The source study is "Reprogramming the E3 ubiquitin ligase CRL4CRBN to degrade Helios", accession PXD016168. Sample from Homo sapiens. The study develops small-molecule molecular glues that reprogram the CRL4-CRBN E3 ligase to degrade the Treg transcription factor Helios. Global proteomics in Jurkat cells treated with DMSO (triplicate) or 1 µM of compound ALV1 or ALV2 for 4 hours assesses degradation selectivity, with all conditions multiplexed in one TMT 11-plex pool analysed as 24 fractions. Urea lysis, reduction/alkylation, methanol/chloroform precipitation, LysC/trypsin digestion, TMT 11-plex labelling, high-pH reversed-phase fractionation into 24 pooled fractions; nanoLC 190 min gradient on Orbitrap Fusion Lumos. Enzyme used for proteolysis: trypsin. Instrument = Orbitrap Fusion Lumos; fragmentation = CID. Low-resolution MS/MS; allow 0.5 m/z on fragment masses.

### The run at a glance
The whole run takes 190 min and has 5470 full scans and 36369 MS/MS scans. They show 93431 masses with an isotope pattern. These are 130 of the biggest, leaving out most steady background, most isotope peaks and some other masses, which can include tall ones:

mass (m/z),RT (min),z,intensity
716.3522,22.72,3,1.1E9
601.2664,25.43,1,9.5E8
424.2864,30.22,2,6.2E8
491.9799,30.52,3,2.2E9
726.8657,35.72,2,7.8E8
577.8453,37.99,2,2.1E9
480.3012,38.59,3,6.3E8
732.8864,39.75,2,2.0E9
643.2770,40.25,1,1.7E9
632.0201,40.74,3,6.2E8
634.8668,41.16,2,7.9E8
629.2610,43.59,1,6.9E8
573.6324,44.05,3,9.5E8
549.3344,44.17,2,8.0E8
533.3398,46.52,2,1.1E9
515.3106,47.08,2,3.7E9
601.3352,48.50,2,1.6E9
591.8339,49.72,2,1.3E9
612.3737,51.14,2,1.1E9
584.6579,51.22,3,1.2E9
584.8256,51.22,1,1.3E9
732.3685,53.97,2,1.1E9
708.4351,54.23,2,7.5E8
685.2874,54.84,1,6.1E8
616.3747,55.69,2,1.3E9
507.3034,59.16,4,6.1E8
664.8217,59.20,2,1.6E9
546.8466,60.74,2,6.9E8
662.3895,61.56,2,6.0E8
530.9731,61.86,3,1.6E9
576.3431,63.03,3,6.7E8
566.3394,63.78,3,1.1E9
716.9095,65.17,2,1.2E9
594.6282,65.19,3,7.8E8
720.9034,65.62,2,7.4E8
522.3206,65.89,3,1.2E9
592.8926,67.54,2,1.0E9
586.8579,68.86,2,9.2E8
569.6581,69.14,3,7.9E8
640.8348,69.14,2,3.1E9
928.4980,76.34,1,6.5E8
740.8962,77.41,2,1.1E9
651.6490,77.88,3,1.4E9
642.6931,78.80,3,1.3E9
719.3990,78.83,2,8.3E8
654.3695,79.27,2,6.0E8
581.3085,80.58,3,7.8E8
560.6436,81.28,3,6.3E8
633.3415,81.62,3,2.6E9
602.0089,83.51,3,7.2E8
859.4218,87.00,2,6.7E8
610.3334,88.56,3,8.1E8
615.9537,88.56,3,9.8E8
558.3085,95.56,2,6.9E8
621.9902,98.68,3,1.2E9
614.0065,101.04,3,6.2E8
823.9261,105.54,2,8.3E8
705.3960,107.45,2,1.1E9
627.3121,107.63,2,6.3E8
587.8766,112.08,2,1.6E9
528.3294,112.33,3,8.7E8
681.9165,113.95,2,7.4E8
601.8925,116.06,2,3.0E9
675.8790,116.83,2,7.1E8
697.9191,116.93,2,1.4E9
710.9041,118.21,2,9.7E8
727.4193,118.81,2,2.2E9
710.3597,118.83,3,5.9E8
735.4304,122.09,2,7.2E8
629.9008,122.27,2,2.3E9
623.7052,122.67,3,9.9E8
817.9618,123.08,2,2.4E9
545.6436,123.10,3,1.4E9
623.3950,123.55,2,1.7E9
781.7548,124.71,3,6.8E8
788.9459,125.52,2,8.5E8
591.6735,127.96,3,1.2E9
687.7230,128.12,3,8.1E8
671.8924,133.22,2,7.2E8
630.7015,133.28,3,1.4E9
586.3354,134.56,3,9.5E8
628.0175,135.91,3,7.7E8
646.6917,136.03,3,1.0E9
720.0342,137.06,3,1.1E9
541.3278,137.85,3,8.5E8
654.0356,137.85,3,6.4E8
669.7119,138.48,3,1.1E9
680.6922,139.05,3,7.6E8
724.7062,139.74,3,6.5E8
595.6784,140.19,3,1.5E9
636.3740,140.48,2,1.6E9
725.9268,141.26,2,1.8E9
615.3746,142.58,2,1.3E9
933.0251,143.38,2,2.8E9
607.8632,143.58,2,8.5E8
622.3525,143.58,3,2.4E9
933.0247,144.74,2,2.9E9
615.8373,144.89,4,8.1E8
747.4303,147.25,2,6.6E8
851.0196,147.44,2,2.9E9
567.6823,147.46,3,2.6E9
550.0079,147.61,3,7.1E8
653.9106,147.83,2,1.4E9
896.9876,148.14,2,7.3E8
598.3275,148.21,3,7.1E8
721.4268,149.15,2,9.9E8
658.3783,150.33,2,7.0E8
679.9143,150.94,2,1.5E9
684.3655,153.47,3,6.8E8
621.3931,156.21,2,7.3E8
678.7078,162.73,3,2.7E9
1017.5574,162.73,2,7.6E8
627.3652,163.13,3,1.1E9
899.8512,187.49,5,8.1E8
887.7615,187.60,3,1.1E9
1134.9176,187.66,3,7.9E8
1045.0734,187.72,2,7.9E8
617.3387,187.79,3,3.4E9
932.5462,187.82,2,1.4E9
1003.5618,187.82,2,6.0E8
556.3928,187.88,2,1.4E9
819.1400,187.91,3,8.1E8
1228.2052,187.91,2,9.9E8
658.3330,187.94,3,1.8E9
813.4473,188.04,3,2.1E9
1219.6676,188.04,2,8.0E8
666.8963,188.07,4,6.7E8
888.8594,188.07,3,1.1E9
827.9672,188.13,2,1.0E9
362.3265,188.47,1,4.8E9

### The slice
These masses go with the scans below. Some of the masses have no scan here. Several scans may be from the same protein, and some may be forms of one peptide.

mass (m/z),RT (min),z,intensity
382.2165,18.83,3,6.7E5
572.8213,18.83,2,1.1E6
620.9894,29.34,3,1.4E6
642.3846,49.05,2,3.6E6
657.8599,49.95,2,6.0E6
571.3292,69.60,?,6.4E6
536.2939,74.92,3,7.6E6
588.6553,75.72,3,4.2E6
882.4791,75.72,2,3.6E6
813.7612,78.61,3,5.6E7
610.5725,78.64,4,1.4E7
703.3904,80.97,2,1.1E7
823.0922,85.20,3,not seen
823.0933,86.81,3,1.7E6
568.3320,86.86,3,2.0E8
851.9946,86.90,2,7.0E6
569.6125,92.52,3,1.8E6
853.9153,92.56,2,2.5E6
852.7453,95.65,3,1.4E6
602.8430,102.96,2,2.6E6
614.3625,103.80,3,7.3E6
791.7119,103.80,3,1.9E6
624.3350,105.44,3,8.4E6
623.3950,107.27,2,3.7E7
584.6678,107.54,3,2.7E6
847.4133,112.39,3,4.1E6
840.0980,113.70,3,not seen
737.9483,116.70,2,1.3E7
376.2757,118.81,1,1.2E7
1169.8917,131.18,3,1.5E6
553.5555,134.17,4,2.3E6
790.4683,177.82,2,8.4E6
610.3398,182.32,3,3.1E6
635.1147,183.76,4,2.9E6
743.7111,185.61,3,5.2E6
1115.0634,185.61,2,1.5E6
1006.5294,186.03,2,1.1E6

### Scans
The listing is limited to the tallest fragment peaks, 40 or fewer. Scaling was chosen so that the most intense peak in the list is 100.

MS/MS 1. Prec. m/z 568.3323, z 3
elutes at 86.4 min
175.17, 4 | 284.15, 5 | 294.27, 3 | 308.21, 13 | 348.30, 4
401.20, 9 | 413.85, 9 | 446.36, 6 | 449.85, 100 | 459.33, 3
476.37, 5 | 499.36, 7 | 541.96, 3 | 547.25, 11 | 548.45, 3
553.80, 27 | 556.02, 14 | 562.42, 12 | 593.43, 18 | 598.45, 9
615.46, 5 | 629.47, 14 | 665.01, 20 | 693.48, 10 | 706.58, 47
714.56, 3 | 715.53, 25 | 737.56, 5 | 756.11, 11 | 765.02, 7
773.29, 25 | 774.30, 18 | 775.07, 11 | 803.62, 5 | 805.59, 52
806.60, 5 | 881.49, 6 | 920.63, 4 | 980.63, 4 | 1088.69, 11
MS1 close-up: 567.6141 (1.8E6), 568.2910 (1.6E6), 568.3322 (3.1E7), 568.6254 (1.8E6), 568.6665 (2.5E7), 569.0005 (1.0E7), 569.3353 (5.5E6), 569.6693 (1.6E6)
Candidate: (tmt)-TQRPADVIFATVR
Confidence: very high, 99%
Explained peaks: 175.17 [y1] | 308.21 [b3^2+] | 446.36 [y4] | 449.85 [b6^2+] | 459.33 [b2] | 499.36 [b7^2+] | 556.02 [b8^2+] | 562.42 [precursor-H2O^3+] | 593.43 [y5] | 598.45 [b3-NH3] | 615.46 [b3] | 629.47 [b9^2+] | 665.01 [b10^2+] | 706.58 [y6] | 715.53 [b11^2+] | 756.11 [b12-H2O^2+] | 765.02 [b12^2+] | 805.59 [y7] | 806.60 [y7 isotope] | 881.49 [b6-NH3] | 920.63 [y8] | 980.63 [b7-NH3] | 1088.69 [y10]

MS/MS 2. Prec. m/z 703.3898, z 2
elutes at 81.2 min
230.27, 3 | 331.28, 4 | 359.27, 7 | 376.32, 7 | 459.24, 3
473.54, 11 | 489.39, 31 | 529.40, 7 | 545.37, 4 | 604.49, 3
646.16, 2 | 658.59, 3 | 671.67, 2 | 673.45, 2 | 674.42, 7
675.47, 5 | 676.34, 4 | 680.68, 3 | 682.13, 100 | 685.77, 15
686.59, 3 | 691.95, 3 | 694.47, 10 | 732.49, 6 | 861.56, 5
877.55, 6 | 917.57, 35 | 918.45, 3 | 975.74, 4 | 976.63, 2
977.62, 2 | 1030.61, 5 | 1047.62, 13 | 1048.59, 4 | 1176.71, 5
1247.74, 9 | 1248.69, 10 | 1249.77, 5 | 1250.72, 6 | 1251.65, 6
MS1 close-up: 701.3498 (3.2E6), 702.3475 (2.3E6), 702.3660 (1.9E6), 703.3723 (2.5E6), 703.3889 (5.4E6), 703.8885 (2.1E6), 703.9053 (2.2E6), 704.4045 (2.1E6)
Candidate: (tmt)-EWEQDLK(tmt)
Confidence: very high, 99%
Explained peaks: 331.28 [a1] | 376.32 [y1] | 489.39 [y2] | 545.37 [b2] | 604.49 [y3] | 674.42 [b3] | 694.47 [precursor-H2O^2+] | 732.49 [y4] | 861.56 [y5] | 917.57 [b5] | 918.45 [b5 isotope] | 1047.62 [y6] | 1048.59 [y6 isotope]

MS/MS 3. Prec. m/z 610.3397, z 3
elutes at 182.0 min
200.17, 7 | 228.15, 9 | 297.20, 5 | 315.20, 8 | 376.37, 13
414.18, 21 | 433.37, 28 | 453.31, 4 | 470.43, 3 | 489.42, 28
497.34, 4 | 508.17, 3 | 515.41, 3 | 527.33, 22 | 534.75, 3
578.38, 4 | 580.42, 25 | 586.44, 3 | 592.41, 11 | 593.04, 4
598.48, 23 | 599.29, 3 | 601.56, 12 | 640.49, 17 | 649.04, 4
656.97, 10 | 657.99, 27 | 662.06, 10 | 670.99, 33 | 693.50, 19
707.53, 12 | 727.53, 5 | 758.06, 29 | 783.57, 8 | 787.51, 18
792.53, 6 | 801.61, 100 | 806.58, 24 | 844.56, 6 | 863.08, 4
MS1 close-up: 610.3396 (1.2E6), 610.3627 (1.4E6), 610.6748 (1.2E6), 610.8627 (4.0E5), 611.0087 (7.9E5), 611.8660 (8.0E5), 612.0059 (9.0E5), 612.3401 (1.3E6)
Candidate: NLSTVMDEIHTVLK(tmt)
Confidence: very high, 99%
Explained peaks: 200.17 [a2] | 228.15 [b2] | 297.20 [b3-H2O] | 315.20 [b3] | 376.37 [y1] | 470.43 [y6^2+] | 489.42 [y2] | 497.34 [b5-H2O] | 515.41 [b5] | 592.41 [y8^2+] | 649.04 [y9-H2O^2+] | 657.99 [y9^2+] | 662.06 [b12-H2O^2+] | 670.99 [b12^2+] | 707.53 [y10^2+] | 727.53 [b13^2+] | 758.06 [y11^2+] | 792.53 [y12-H2O^2+] | 801.61 [y12^2+]

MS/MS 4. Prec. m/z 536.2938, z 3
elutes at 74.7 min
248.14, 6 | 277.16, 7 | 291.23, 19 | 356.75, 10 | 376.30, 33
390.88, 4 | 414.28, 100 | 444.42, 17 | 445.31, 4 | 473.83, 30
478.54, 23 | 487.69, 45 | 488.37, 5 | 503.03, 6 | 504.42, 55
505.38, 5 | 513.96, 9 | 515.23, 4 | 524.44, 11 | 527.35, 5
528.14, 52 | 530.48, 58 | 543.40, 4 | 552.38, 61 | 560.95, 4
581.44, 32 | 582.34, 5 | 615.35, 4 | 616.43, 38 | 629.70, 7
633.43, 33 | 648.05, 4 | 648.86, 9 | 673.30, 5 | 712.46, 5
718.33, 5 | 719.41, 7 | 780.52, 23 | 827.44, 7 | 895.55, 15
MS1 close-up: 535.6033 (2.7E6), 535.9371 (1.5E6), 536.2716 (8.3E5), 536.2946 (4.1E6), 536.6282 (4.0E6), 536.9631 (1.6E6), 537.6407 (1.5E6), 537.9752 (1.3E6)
Candidate: (tmt)-TLHMDFEQK(tmt)
Confidence: very high, 99%
Explained peaks: 291.23 [b3^2+] | 356.75 [b4^2+] | 376.30 [y1] | 390.88 [y4^2+] | 414.28 [b5^2+] | 444.42 [b2] | 445.31 [b2 isotope] | 487.69 [b6^2+] | 504.42 [y2] | 505.38 [y2 isotope] | 513.96 [y6^2+] | 530.48 [precursor-H2O^3+] | 543.40 [b7-H2O^2+] | 552.38 [b7^2+] | 581.44 [b3] | 615.35 [y3-H2O] | 616.43 [b8^2+] | 633.43 [y3] | 712.46 [b4] | 780.52 [y4] | 827.44 [b5] | 895.55 [y5]

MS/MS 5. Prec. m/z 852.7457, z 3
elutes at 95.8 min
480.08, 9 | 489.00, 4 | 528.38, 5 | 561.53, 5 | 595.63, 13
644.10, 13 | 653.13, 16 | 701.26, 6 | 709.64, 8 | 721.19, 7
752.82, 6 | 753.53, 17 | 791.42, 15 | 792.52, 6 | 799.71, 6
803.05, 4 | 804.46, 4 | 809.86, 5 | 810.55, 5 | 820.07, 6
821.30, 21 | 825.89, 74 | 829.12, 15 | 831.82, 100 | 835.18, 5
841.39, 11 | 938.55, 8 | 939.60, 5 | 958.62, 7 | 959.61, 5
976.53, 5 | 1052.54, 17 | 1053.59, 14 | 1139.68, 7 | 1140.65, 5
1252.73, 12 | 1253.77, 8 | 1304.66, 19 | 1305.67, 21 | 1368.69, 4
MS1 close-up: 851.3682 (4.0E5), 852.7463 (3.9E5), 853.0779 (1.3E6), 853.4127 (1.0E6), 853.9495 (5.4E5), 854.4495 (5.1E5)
Candidate: (tmt)-NLAM(ox)EATYIN(deam)HNFSQQC(cam)LR
Confidence: low, 60%
Alternatives: (tmt)-NLAM(ox)EATYINHN(deam)FSQQC(cam)LR (very low, 35%)
Explained peaks (top candidate): 528.38 [b3] | 595.63 [y9^2+] | 644.10 [y10-H2O^2+] | 653.13 [y10^2+] | 709.64 [y11^2+] | 752.82 [b11^2+] | 791.42 [y6] | 792.52 [y6 isotope] | 804.46 [b5] | 809.86 [b12^2+] | 841.39 [y13^2+] | 938.55 [y7] | 939.60 [y7 isotope] | 958.62 [b7-H2O] | 976.53 [b7] | 1052.54 [y8] | 1053.59 [y8 isotope] | 1139.68 [b8] | 1140.65 [b8 isotope] | 1252.73 [b9] | 1253.77 [b9 isotope] | 1304.66 [y10]

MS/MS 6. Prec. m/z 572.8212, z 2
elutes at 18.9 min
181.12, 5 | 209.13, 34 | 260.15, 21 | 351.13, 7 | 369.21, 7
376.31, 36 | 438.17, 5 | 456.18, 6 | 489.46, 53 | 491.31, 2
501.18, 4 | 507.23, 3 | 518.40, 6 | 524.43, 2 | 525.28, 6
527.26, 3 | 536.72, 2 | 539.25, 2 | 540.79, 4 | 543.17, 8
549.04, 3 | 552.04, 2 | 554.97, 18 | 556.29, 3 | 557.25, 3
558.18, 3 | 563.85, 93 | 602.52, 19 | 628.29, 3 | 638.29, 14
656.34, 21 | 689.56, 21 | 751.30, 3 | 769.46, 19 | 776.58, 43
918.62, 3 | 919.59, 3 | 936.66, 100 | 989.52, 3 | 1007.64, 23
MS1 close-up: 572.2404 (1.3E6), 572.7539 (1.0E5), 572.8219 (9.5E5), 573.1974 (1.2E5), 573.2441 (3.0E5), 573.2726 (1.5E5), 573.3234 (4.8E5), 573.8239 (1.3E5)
Candidate: HAC(cam)SSIIK(tmt)
Confidence: very high, 99%
Explained peaks: 181.12 [a2] | 209.13 [b2] | 351.13 [b3-H2O] | 369.21 [b3] | 376.31 [y1] | 438.17 [b4-H2O] | 456.18 [b4] | 489.46 [y2] | 525.28 [b5-H2O] | 543.17 [b5] | 563.85 [precursor-H2O^2+] | 602.52 [y3] | 628.29 [a6] | 638.29 [b6-H2O] | 656.34 [b6] | 689.56 [y4] | 769.46 [b7] | 776.58 [y5] | 918.62 [y6-H2O] | 919.59 [y6-NH3] | 936.66 [y6] | 1007.64 [y7]

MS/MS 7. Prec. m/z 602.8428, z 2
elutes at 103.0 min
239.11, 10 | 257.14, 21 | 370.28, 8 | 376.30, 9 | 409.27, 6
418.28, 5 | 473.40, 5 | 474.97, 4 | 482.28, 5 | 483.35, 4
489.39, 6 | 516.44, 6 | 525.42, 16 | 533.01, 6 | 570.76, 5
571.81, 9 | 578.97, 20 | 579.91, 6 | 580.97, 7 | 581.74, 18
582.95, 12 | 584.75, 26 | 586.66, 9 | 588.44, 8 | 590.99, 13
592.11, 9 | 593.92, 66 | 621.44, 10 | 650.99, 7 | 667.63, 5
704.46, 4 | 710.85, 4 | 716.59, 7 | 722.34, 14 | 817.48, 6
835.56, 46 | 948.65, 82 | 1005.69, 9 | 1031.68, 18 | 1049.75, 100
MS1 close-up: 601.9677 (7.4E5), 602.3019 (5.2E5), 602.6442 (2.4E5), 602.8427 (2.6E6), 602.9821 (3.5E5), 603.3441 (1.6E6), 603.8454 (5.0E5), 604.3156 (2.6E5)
Candidate: (tmt)-YVETLLTH
Confidence: very high, 99%
Explained peaks: 239.11 [y2-H2O] | 257.14 [y2] | 370.28 [y3] | 593.92 [precursor-H2O^2+] | 621.44 [b3] | 704.46 [b4-H2O] | 722.34 [b4] | 817.48 [b5-H2O] | 835.56 [b5] | 948.65 [b6] | 1031.68 [b7-H2O] | 1049.75 [b7]

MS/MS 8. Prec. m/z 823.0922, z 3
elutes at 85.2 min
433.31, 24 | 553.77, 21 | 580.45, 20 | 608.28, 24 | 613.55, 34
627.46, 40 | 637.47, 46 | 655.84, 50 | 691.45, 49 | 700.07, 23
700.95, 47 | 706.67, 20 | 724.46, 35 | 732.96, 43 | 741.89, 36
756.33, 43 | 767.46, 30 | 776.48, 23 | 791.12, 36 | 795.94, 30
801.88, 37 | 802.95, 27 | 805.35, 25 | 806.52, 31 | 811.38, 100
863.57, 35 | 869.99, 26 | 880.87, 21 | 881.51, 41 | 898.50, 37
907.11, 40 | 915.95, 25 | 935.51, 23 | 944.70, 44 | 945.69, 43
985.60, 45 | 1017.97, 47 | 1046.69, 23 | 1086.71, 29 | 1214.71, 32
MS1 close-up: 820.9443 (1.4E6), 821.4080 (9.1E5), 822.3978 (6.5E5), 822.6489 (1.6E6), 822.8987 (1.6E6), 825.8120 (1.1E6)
Candidate: (tmt)-LPQQSHS(fo)AFGATSSSSGFGK(tmt)
Confidence: low, 45%
Alternatives: (tmt)-LPQQS(fo)HSAFGATSSSSGFGK(tmt) (low, 40%)
Explained peaks (top candidate): 433.31 [y2] | 553.77 [b8^2+] | 580.45 [y3] | 608.28 [y11^2+] | 627.46 [b9^2+] | 637.47 [y4] | 655.84 [b10^2+] | 691.45 [b11^2+] | 724.46 [y5] | 741.89 [b12^2+] | 776.48 [b13-H2O^2+] | 811.38 [y6] | 898.50 [y7] | 915.95 [b16^2+] | 935.51 [b17-H2O^2+] | 944.70 [b17^2+] | 985.60 [y8] | 1017.97 [b18^2+] | 1046.69 [b19^2+] | 1086.71 [y9] | 1214.71 [y11]

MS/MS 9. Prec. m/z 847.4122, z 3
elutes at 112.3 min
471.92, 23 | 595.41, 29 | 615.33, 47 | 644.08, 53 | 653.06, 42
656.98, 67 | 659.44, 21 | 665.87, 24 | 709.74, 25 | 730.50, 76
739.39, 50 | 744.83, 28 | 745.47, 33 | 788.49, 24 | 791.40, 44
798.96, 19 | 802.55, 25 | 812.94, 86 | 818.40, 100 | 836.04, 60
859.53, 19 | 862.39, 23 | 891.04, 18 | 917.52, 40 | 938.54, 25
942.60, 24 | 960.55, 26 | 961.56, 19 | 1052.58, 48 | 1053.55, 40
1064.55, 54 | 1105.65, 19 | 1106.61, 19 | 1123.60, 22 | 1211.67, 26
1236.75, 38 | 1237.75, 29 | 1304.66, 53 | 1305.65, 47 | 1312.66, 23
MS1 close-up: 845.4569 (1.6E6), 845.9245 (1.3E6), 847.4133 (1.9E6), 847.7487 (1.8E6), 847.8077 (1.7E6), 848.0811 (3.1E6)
Candidate: (tmt)-NLAMEATYIN(deam)HNFSQQC(cam)LR
Confidence: moderate, 70%
Alternatives: (tmt)-NLAMEATYINHN(deam)FSQQC(cam)LR (very low, 25%)
Explained peaks (top candidate): 595.41 [y9^2+] | 653.06 [y10^2+] | 659.44 [b4] | 709.74 [y11^2+] | 744.83 [b11^2+] | 788.49 [b5] | 791.40 [y6] | 859.53 [b6] | 938.54 [y7] | 942.60 [b7-H2O] | 960.55 [b7] | 961.56 [b7 isotope] | 1052.58 [y8] | 1053.55 [y8 isotope] | 1105.65 [b8-H2O] | 1123.60 [b8] | 1236.75 [b9] | 1237.75 [b9 isotope] | 1304.66 [y10] | 1305.65 [y10 isotope]

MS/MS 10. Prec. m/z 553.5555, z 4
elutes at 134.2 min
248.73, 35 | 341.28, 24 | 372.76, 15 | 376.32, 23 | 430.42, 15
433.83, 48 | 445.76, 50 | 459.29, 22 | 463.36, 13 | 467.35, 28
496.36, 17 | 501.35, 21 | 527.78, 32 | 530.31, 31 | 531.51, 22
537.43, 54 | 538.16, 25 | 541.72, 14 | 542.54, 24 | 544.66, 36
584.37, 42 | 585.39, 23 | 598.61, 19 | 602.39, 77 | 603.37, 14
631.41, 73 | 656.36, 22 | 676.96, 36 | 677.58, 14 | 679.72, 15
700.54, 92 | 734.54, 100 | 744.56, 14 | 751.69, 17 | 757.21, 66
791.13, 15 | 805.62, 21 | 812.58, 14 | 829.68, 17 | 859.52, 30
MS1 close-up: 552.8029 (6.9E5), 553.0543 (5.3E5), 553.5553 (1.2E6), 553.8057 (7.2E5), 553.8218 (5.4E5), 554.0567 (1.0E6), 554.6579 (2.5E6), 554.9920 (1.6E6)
Candidate: unknown

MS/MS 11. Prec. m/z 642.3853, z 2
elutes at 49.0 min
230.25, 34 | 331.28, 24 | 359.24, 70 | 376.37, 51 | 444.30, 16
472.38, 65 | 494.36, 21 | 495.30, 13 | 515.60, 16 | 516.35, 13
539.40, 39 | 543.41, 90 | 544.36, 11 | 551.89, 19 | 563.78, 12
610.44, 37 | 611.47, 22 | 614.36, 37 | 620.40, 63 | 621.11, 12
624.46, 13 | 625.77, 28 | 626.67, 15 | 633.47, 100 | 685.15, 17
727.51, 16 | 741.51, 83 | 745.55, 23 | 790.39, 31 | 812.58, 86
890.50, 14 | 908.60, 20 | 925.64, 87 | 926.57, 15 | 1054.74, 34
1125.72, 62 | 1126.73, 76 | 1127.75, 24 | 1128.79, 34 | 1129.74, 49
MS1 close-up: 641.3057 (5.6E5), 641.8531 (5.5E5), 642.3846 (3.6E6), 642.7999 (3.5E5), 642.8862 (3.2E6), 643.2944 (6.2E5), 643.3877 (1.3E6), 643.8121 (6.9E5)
Candidate: (tmt)-ELATTYK(tmt)
Confidence: very high, 98%
Explained peaks: 331.28 [a1] | 359.24 [b1] | 376.37 [y1] | 444.30 [a2] | 472.38 [b2] | 539.40 [y2] | 543.41 [b3] | 544.36 [b3 isotope] | 633.47 [precursor-H2O^2+] | 727.51 [b5-H2O] | 741.51 [y4] | 745.55 [b5] | 812.58 [y5] | 890.50 [b6-H2O] | 908.60 [b6] | 925.64 [y6] | 926.57 [y6 isotope]

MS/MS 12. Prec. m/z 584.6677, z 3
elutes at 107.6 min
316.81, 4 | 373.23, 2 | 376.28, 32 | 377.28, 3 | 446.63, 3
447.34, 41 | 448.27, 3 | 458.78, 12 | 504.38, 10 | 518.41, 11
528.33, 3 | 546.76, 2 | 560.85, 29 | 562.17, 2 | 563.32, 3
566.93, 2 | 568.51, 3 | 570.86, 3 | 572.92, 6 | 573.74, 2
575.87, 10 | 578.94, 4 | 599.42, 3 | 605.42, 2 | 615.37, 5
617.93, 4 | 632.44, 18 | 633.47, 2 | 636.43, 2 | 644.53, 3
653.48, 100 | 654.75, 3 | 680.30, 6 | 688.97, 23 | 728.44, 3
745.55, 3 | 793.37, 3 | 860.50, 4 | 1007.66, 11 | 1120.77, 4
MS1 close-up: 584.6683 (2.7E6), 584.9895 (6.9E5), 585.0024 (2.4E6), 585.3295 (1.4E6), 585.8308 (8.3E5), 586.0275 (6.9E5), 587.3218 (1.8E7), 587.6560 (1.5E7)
Candidate: (tmt)-QLQTC(cam)FINAAK(tmt)
Confidence: very high, 99%
Explained peaks: 316.81 [y4^2+] | 373.23 [y5^2+] | 376.28 [y1] | 377.28 [y1 isotope] | 447.34 [y2] | 448.27 [y2 isotope] | 504.38 [b6^2+] | 518.41 [y3] | 560.85 [b7^2+] | 568.51 [y8-H2O^2+] | 599.42 [b3] | 615.37 [y4-NH3] | 617.93 [b8^2+] | 632.44 [y4] | 633.47 [y4 isotope] | 644.53 [b9-H2O^2+] | 653.48 [b9^2+] | 688.97 [b10^2+ or y10-H2O^2+] | 745.55 [y5] | 860.50 [b5] | 1007.66 [b6] | 1120.77 [b7]

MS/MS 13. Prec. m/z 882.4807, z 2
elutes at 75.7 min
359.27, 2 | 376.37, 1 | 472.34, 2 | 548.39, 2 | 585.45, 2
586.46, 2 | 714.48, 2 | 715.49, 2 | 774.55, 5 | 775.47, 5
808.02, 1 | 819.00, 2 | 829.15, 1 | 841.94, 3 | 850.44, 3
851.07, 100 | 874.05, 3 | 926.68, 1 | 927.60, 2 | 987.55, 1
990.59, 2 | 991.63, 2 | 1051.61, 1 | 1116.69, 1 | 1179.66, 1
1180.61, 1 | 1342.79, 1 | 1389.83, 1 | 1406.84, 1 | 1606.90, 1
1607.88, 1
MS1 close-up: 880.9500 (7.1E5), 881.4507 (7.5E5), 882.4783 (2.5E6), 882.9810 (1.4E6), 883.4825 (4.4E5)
Candidate: (tmt)-ELLEM(ox)EPETAK(tmt)
Confidence: high, 90%
Explained peaks: 376.37 [y1] | 472.34 [b2] | 548.39 [y3] | 585.45 [b3] | 714.48 [b4] | 774.55 [y5] | 990.59 [b6]

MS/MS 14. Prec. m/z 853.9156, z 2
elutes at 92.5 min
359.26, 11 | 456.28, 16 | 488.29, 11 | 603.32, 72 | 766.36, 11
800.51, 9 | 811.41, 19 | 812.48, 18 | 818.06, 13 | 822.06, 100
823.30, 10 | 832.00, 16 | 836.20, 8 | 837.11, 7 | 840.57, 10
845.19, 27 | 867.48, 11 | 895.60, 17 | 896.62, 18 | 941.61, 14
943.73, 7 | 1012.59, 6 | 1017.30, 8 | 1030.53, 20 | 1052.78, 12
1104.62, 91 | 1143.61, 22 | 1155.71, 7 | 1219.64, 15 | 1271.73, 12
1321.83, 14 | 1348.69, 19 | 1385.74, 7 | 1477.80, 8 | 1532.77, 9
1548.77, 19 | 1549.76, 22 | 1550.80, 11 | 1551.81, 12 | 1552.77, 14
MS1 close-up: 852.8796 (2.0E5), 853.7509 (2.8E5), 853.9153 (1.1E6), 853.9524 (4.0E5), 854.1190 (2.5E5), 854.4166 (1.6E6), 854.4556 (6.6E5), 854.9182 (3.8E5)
Candidate: (tmt)-EEDYTYIQNFR
Confidence: very high, 99%
Explained peaks: 359.26 [b1] | 488.29 [b2] | 603.32 [b3] | 766.36 [b4] | 840.57 [y6] | 845.19 [precursor-H2O^2+] | 867.48 [b5] | 941.61 [y7] | 1012.59 [b6-H2O] | 1030.53 [b6] | 1104.62 [y8] | 1143.61 [b7] | 1219.64 [y9] | 1271.73 [b8] | 1348.69 [y10] | 1385.74 [b9] | 1532.77 [b10]

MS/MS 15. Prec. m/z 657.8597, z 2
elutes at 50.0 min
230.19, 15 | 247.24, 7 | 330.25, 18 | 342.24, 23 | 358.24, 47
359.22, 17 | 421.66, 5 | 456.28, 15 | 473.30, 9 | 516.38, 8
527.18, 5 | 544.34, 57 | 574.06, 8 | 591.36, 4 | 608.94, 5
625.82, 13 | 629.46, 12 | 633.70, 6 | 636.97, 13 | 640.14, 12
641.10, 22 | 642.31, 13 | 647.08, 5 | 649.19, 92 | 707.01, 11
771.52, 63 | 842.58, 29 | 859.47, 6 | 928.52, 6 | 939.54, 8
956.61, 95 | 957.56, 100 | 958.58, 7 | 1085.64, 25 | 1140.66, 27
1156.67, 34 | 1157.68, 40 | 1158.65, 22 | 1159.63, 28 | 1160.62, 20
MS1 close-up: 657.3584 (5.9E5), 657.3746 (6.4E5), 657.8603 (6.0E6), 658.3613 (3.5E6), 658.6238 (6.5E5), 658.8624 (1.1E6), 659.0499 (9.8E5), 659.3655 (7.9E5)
Candidate: (tmt)-QWLNANPSR
Confidence: very high, 99%
Explained peaks: 330.25 [a1] | 342.24 [y3-NH3] | 358.24 [b1] | 359.22 [y3] | 456.28 [y4-NH3] | 473.30 [y4] | 516.38 [a2] | 544.34 [y5 or b2] | 629.46 [a3] | 649.19 [precursor-H2O^2+] | 771.52 [y7] | 842.58 [b5] | 928.52 [a6] | 939.54 [b6-NH3 or y8-H2O] | 956.61 [b6] | 957.56 [y8] | 958.58 [y8 isotope] | 1140.66 [b8]

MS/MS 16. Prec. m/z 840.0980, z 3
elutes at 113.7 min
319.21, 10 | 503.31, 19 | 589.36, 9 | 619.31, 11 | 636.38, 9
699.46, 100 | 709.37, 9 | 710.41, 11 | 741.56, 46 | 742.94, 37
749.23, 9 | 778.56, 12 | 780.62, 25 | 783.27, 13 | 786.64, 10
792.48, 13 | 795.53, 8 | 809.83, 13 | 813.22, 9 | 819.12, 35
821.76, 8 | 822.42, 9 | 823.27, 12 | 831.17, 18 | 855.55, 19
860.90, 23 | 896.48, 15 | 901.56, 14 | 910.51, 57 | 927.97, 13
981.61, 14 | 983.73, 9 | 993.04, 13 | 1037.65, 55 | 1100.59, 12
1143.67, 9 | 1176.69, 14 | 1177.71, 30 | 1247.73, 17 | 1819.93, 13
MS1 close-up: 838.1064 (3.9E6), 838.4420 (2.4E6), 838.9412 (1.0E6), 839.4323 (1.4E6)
Candidate: (tmt)-SEYTQ(deam)PTPIQC(cam)QGVPVALSGR
Confidence: high, 85%
Explained peaks: 319.21 [y3] | 503.31 [y5] | 636.38 [y12^2+] | 699.46 [y7] | 710.41 [b4] | 741.56 [y14^2+] | 822.42 [b5-NH3] | 855.55 [y9] | 860.90 [b13^2+] | 901.56 [b14-H2O^2+] | 910.51 [b14^2+] | 983.73 [y10] | 1100.59 [b18^2+] | 1143.67 [y11] | 1247.73 [b9] | 1819.93 [b14]

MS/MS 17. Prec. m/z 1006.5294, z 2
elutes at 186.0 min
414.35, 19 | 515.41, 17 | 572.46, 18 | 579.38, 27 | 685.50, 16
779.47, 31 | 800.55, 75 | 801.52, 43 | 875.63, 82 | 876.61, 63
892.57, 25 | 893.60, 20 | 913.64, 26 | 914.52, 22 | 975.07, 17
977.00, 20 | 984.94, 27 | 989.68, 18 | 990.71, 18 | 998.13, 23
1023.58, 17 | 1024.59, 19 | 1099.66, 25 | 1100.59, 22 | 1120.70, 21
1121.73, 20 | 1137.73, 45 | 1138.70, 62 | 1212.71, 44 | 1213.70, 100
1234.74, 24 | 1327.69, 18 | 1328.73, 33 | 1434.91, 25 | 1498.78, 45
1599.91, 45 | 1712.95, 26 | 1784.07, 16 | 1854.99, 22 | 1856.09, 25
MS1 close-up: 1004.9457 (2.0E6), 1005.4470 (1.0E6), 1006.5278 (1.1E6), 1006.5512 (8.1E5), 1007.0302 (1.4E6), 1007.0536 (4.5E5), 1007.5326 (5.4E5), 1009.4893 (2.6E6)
Candidate: (tmt)-ALTGIDLSVC(cam)TQWYR
Confidence: very high, 99%
Explained peaks: 414.35 [b2] | 515.41 [b3] | 572.46 [b4] | 685.50 [b5] | 800.55 [b6] | 801.52 [b6 isotope] | 913.64 [b7 or y6] | 1099.66 [y8 or b9] | 1212.71 [y9] | 1327.69 [y10]

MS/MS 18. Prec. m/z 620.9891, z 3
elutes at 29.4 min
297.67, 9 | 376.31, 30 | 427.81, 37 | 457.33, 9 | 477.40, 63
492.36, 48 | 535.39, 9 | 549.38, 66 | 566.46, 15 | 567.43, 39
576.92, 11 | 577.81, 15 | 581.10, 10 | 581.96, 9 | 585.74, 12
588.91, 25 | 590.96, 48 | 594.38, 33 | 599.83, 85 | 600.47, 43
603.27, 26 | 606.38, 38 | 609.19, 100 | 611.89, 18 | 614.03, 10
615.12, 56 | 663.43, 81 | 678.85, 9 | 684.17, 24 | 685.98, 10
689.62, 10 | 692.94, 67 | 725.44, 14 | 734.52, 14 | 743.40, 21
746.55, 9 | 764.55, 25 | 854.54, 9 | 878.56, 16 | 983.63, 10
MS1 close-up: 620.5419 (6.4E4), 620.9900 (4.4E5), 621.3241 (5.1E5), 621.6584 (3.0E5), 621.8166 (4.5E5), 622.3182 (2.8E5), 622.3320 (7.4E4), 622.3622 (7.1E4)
Candidate: (tmt)-NLHMEENTGETK(tmt)
Confidence: very high, 99%
Explained peaks: 297.67 [b3^2+] | 376.31 [y1] | 427.81 [b5^2+] | 457.33 [b2] | 477.40 [y2] | 492.36 [b6^2+] | 549.38 [b7^2+] | 566.46 [a3] | 590.96 [b8-H2O^2+] | 594.38 [b3] | 599.83 [b8^2+] | 606.38 [y3] | 615.12 [precursor-H2O^3+] | 663.43 [y4] | 692.94 [b10^2+] | 725.44 [b4] | 734.52 [b11-H2O^2+] | 743.40 [b11^2+] | 746.55 [y5-H2O] | 764.55 [y5] | 854.54 [b5] | 878.56 [y6] | 983.63 [b6]

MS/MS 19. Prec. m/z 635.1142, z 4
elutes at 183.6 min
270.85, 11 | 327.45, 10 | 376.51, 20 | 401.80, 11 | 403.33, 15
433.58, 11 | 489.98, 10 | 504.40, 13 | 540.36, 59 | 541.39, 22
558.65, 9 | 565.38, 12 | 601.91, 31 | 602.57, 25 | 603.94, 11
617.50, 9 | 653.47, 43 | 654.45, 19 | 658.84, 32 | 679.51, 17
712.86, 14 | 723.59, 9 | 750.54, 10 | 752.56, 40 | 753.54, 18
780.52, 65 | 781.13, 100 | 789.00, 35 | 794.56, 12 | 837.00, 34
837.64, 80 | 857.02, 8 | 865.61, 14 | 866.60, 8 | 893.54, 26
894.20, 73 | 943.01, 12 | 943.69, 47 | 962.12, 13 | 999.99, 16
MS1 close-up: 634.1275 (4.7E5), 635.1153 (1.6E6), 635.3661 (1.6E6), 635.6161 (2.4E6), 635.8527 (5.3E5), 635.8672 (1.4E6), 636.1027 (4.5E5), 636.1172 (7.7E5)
Candidate: (tmt)-LNSGEDK(tmt)IEDILVLHLDR
Confidence: very high, 99%
Explained peaks: 270.85 [y4^2+] | 327.45 [y5^2+] | 403.33 [y3] | 433.58 [y7^2+] | 489.98 [y8^2+] | 540.36 [y4] | 541.39 [y4 isotope] | 565.38 [y12^3+] | 601.91 [b7^2+] | 653.47 [y5] | 654.45 [y5 isotope] | 752.56 [y6] | 753.54 [y6 isotope] | 780.52 [b10^2+] | 837.00 [b11^2+] | 865.61 [y7] | 866.60 [y7 isotope] | 893.54 [b12^2+] | 943.01 [b13^2+] | 999.99 [b14^2+]

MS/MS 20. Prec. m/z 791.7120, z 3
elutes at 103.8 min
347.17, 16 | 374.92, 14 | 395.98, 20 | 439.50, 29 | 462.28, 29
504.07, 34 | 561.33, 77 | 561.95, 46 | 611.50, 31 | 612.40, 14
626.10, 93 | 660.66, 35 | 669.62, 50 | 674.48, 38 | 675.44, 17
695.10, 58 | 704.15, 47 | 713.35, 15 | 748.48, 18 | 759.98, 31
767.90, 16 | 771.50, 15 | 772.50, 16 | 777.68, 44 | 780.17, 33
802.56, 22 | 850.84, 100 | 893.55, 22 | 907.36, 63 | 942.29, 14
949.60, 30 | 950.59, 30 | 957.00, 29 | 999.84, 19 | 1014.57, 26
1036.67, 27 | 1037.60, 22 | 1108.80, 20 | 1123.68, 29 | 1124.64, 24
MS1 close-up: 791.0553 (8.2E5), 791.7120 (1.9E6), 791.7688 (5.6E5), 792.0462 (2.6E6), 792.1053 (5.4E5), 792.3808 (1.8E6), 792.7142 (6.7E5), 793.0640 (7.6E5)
Candidate: (tmt)-AYFHEEDESSFQLVDTAR
Confidence: very high, 99%
Explained peaks: 347.17 [y3] | 374.92 [b4^2+] | 439.50 [b5^2+] | 462.28 [y4] | 504.07 [b6^2+] | 561.33 [y5] | 611.50 [b3] | 612.40 [b3 isotope] | 626.10 [b8^2+] | 669.62 [b9^2+] | 674.48 [y6] | 675.44 [y6 isotope] | 748.48 [b4] | 802.56 [y7] | 850.84 [b12^2+] | 907.36 [b13^2+] | 949.60 [y8] | 1036.67 [y9] | 1037.60 [y9 isotope] | 1123.68 [y10] | 1124.64 [y10 isotope]

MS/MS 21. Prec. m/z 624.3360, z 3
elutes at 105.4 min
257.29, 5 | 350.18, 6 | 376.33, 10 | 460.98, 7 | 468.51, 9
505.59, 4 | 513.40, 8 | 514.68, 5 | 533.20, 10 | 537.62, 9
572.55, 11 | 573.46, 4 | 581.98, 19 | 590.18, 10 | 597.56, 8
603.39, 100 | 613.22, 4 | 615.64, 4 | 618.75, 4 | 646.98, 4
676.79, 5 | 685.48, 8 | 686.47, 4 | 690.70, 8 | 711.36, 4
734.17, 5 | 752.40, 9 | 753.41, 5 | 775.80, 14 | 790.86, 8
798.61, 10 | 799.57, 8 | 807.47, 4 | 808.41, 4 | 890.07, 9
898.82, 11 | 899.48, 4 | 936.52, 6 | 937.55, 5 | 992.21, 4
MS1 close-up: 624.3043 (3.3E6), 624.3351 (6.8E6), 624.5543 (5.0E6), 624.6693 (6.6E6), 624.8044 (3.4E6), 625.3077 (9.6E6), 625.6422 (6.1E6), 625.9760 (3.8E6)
Candidate: (tmt)-LTQILHENLEEM(ox)R
Confidence: very high, 99%
Explained peaks: 468.51 [b6^2+] | 533.20 [b7^2+] | 537.62 [y8^2+] | 572.55 [b3] | 573.46 [b3 isotope] | 590.18 [b8^2+] | 685.48 [b4] | 686.47 [b4 isotope] | 775.80 [b11^2+] | 798.61 [b5] | 807.47 [y6] | 936.52 [y7]

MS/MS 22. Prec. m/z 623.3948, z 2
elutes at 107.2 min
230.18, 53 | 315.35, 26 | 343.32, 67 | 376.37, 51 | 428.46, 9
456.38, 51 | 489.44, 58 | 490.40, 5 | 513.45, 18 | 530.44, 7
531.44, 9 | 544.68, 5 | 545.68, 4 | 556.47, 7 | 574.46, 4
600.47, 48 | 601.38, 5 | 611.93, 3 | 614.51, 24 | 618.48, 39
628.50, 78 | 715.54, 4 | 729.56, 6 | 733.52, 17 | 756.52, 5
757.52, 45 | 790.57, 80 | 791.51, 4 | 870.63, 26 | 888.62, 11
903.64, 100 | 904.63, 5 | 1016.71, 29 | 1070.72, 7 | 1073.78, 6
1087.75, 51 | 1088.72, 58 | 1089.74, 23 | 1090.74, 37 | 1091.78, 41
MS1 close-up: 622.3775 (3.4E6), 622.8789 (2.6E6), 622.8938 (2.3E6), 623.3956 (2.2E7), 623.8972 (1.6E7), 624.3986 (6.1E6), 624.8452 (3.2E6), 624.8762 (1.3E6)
Candidate: (tmt)-LLGDELK(tmt)
Confidence: very high, 99%
Explained peaks: 315.35 [a1] | 343.32 [b1] | 376.37 [y1] | 428.46 [a2] | 456.38 [b2] | 489.44 [y2] | 490.40 [y2 isotope] | 513.45 [b3] | 600.47 [y3-H2O or a4] | 614.51 [precursor-H2O^2+] | 618.48 [y3] | 628.50 [b4] | 715.54 [y4-H2O] | 729.56 [a5] | 733.52 [y4] | 757.52 [b5] | 790.57 [y5] | 791.51 [y5 isotope] | 870.63 [b6] | 903.64 [y6] | 904.63 [y6 isotope]

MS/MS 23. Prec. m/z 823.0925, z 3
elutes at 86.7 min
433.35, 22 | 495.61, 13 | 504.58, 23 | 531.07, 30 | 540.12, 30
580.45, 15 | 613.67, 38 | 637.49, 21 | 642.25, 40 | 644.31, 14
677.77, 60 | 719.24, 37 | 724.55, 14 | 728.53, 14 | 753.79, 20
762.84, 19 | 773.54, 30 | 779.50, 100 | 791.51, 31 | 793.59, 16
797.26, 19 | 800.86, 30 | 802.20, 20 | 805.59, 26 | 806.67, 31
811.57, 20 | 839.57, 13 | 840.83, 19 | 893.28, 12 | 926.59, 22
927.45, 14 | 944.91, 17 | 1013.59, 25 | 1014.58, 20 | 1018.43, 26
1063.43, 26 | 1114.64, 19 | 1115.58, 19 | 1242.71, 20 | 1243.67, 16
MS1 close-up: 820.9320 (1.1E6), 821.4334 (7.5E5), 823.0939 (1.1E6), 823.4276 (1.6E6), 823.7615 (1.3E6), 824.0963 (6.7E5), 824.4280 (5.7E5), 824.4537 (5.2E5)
Candidate: (tmt)-LPQQSHSAFGATSS(fo)SSGFGK(tmt)
Confidence: low, 45%
Alternatives: (tmt)-LPQQSHSAFGATSSS(fo)SGFGK(tmt) (very low, 30%); (tmt)-LPQQSHSAFGATS(fo)SSSGFGK(tmt) (very low, 5%)
Explained peaks (top candidate): 433.35 [y2] | 504.58 [b7^2+] | 540.12 [b8^2+] | 580.45 [y3] | 613.67 [b9^2+] | 637.49 [y4] | 642.25 [b10^2+] | 677.77 [b11^2+] | 724.55 [y5] | 793.59 [y6-H2O] | 811.57 [y6] | 926.59 [y7] | 927.45 [y7 isotope] | 944.91 [b17^2+] | 1013.59 [y8] | 1018.43 [b18^2+] | 1063.43 [y19^2+] | 1114.64 [y9] | 1242.71 [y11] | 1243.67 [y11 isotope]

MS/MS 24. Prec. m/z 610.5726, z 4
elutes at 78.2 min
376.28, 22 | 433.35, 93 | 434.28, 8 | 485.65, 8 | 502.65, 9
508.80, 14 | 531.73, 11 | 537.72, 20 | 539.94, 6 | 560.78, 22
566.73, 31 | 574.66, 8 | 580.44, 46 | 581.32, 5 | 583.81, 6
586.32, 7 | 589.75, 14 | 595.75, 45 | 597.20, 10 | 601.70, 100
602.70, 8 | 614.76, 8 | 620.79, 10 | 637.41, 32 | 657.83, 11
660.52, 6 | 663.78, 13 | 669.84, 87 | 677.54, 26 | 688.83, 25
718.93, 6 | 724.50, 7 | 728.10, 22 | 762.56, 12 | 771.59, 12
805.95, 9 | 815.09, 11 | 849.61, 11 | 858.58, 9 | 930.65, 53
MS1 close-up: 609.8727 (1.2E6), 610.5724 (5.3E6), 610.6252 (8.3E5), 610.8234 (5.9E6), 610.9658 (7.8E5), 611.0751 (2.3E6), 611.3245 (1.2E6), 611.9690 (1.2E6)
Candidate: (tmt)-LPQQSHSAFGATSSSSGFGK(tmt)
Confidence: very high, 99%
Explained peaks: 376.28 [y1] | 433.35 [y2] | 434.28 [y2 isotope] | 539.94 [b8^2+] | 580.44 [y3] | 581.32 [y3 isotope] | 637.41 [y4] | 677.54 [b11^2+] | 718.93 [b12-H2O^2+] | 724.50 [y5] | 728.10 [b12^2+] | 762.56 [b13-H2O^2+] | 771.59 [b13^2+] | 805.95 [b14-H2O^2+] | 815.09 [b14^2+] | 849.61 [b15-H2O^2+] | 858.58 [b15^2+] | 930.65 [b17^2+]

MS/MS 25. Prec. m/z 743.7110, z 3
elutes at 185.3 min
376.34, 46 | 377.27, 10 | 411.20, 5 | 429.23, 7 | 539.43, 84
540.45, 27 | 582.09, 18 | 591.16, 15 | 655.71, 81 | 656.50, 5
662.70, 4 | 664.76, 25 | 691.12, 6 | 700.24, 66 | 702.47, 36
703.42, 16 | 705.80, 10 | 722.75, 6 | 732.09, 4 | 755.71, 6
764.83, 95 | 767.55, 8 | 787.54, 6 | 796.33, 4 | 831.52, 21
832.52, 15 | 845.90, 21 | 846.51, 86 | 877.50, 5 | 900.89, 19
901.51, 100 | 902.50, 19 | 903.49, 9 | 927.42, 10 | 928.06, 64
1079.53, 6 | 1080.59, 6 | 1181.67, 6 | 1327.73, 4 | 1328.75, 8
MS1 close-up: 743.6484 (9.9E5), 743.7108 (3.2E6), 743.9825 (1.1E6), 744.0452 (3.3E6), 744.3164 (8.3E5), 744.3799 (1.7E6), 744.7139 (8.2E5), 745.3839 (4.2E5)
Candidate: (tmt)-FPSPEYETFAEYYK(tmt)
Confidence: very high, 99%
Explained peaks: 376.34 [y1] | 539.43 [y2] | 582.09 [b8-H2O^2+] | 591.16 [b8^2+] | 655.71 [b9-H2O^2+] | 664.76 [b9^2+] | 691.12 [b10-H2O^2+] | 700.24 [b10^2+] | 702.47 [y3] | 703.42 [y3 isotope] | 764.83 [b11^2+] | 787.54 [b5] | 831.52 [y4] | 845.90 [b12^2+] | 902.50 [y5] | 903.49 [y5 isotope] | 927.42 [b13^2+ or y13^2+] | 1079.53 [b7] | 1327.73 [b9]

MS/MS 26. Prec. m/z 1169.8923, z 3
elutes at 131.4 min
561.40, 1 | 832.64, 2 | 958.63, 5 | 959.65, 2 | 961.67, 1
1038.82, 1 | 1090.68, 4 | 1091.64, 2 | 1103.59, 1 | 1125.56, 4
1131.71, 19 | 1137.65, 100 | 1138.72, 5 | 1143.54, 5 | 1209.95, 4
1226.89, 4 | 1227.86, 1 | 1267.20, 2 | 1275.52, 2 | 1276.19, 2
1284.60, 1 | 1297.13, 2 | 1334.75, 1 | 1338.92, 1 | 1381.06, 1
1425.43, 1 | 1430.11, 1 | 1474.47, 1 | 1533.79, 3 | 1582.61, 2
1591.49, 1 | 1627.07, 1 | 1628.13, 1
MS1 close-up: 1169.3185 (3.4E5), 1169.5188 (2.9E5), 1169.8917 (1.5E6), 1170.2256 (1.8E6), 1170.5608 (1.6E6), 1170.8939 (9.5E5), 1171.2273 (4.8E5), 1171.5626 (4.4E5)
Candidate: (tmt)-DSQGLLDS(ph)SLMASGTASRSEDEESLAGQK(tmt)
Confidence: very low, 30%
Alternatives: (tmt)-DSQGLLDSSLMASGTASRS(ph)EDEESLAGQK(tmt) (very low, 15%); (tmt)-DSQGLLDSSLMASGTAS(ph)RSEDEESLAGQK(tmt) (very low, 15%); (tmt)-DSQGLLDSS(ph)LMASGTASRSEDEESLAGQK(tmt) (very low, 10%)
Explained peaks (top candidate): 958.63 [b7] | 959.65 [b7 isotope] | 961.67 [y7] | 1090.68 [y8] | 1091.64 [y8 isotope] | 1125.56 [b8] | 1137.65 [precursor-H3PO4^3+] | 1209.95 [b21^2+] | 1226.89 [y22-H3PO4^2+] | 1334.75 [y10]

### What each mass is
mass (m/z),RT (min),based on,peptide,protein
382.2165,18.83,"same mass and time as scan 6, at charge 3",HAC(cam)SSIIK(tmt),XPO5
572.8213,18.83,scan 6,HAC(cam)SSIIK(tmt),XPO5
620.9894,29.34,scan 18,(tmt)-NLHMEENTGETK(tmt),CENPE
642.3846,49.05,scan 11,(tmt)-ELATTYK(tmt),CENPE
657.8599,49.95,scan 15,(tmt)-QWLNANPSR,INPP5B
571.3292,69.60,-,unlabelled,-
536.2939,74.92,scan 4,(tmt)-TLHMDFEQK(tmt),CENPE
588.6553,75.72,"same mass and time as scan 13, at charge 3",(tmt)-ELLEM(ox)EPETAK(tmt),DICER1
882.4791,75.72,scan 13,(tmt)-ELLEM(ox)EPETAK(tmt),DICER1
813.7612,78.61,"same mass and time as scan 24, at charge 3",(tmt)-LPQQSHSAFGATSSSSGFGK(tmt),DDX42
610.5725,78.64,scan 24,(tmt)-LPQQSHSAFGATSSSSGFGK(tmt),DDX42
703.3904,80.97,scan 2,(tmt)-EWEQDLK(tmt),CENPE
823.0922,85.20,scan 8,(tmt)-LPQQSHS(fo)AFGATSSSSGFGK(tmt) (site uncertain),DDX42
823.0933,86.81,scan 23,(tmt)-LPQQSHSAFGATSS(fo)SSGFGK(tmt) (site uncertain),DDX42
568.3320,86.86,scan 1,(tmt)-TQRPADVIFATVR,MCM7
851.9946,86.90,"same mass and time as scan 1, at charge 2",(tmt)-TQRPADVIFATVR,MCM7
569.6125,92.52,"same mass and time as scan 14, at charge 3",(tmt)-EEDYTYIQNFR,INPP5B
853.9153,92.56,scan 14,(tmt)-EEDYTYIQNFR,INPP5B
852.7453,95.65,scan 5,(tmt)-NLAM(ox)EATYIN(deam)HNFSQQC(cam)LR (site uncertain),EIF3D
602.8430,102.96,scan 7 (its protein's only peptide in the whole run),(tmt)-YVETLLTH,NSMCE4A (rests on one peptide)
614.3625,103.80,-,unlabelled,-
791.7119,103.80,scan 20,(tmt)-AYFHEEDESSFQLVDTAR,EIF3D
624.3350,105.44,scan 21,(tmt)-LTQILHENLEEM(ox)R,CENPE
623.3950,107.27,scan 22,(tmt)-LLGDELK(tmt),CENPE
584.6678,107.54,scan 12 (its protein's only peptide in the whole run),(tmt)-QLQTC(cam)FINAAK(tmt),IQCB1 (rests on one peptide)
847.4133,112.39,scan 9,(tmt)-NLAMEATYIN(deam)HNFSQQC(cam)LR (site uncertain),EIF3D
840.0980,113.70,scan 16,(tmt)-SEYTQ(deam)PTPIQC(cam)QGVPVALSGR,DDX42
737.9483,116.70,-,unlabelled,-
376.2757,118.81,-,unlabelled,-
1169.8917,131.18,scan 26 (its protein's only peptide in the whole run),(tmt)-DSQGLLDS(ph)SLMASGTASRSEDEESLAGQK(tmt) (only a guess),"MCRS1, if the peptide is right (rests on one peptide)"
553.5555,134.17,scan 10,unlabelled,-
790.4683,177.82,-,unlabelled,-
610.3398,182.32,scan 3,NLSTVMDEIHTVLK(tmt),CCAR1
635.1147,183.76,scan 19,(tmt)-LNSGEDK(tmt)IEDILVLHLDR,INPP5B (or a close relative)
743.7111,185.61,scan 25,(tmt)-FPSPEYETFAEYYK(tmt),DICER1
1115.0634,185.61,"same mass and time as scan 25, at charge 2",(tmt)-FPSPEYETFAEYYK(tmt),DICER1
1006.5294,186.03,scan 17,(tmt)-ALTGIDLSVC(cam)TQWYR,CCAR1

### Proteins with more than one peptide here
- Scans 2, 4, 11, 18, 21 and 22: 6 peptides of Centromere-associated protein E (CENPE, Q02224). These scans cover residues 657-663, 824-832, 994-1005, 1089-1095, 1670-1682 and 2327-2333 of its 2701 residues.
- Scans 3 and 17: 2 peptides of Cell division cycle and apoptosis regulator protein 1 (CCAR1, Q8IX12). These scans cover residues 530-544 and 1117-1130 of its 1150 residues.
- Scans 5, 9 and 20: 2 peptides of Eukaryotic translation initiation factor 3 subunit D (EIF3D, O15371). These scans cover residues 70-87 and 311-329 of its 548 residues.
- Scans 8, 16, 23 and 24: 2 peptides of ATP-dependent RNA helicase DDX42 (DDX42, Q86XP3). These scans cover residues 31-50 and 271-291 of its 938 residues.
- Scans 13 and 25: 2 peptides of Endoribonuclease Dicer (DICER1, Q9UPY3). These scans cover residues 960-973 and 1856-1866 of its 1922 residues.
- Scans 14, 15 and 19: 3 peptides of Type II inositol 1,4,5-trisphosphate 5-phosphatase (INPP5B, P32019). These scans cover residues 336-346, 717-725 and 750-767 of its 993 residues. 1 of the peptides could also come from a close relative.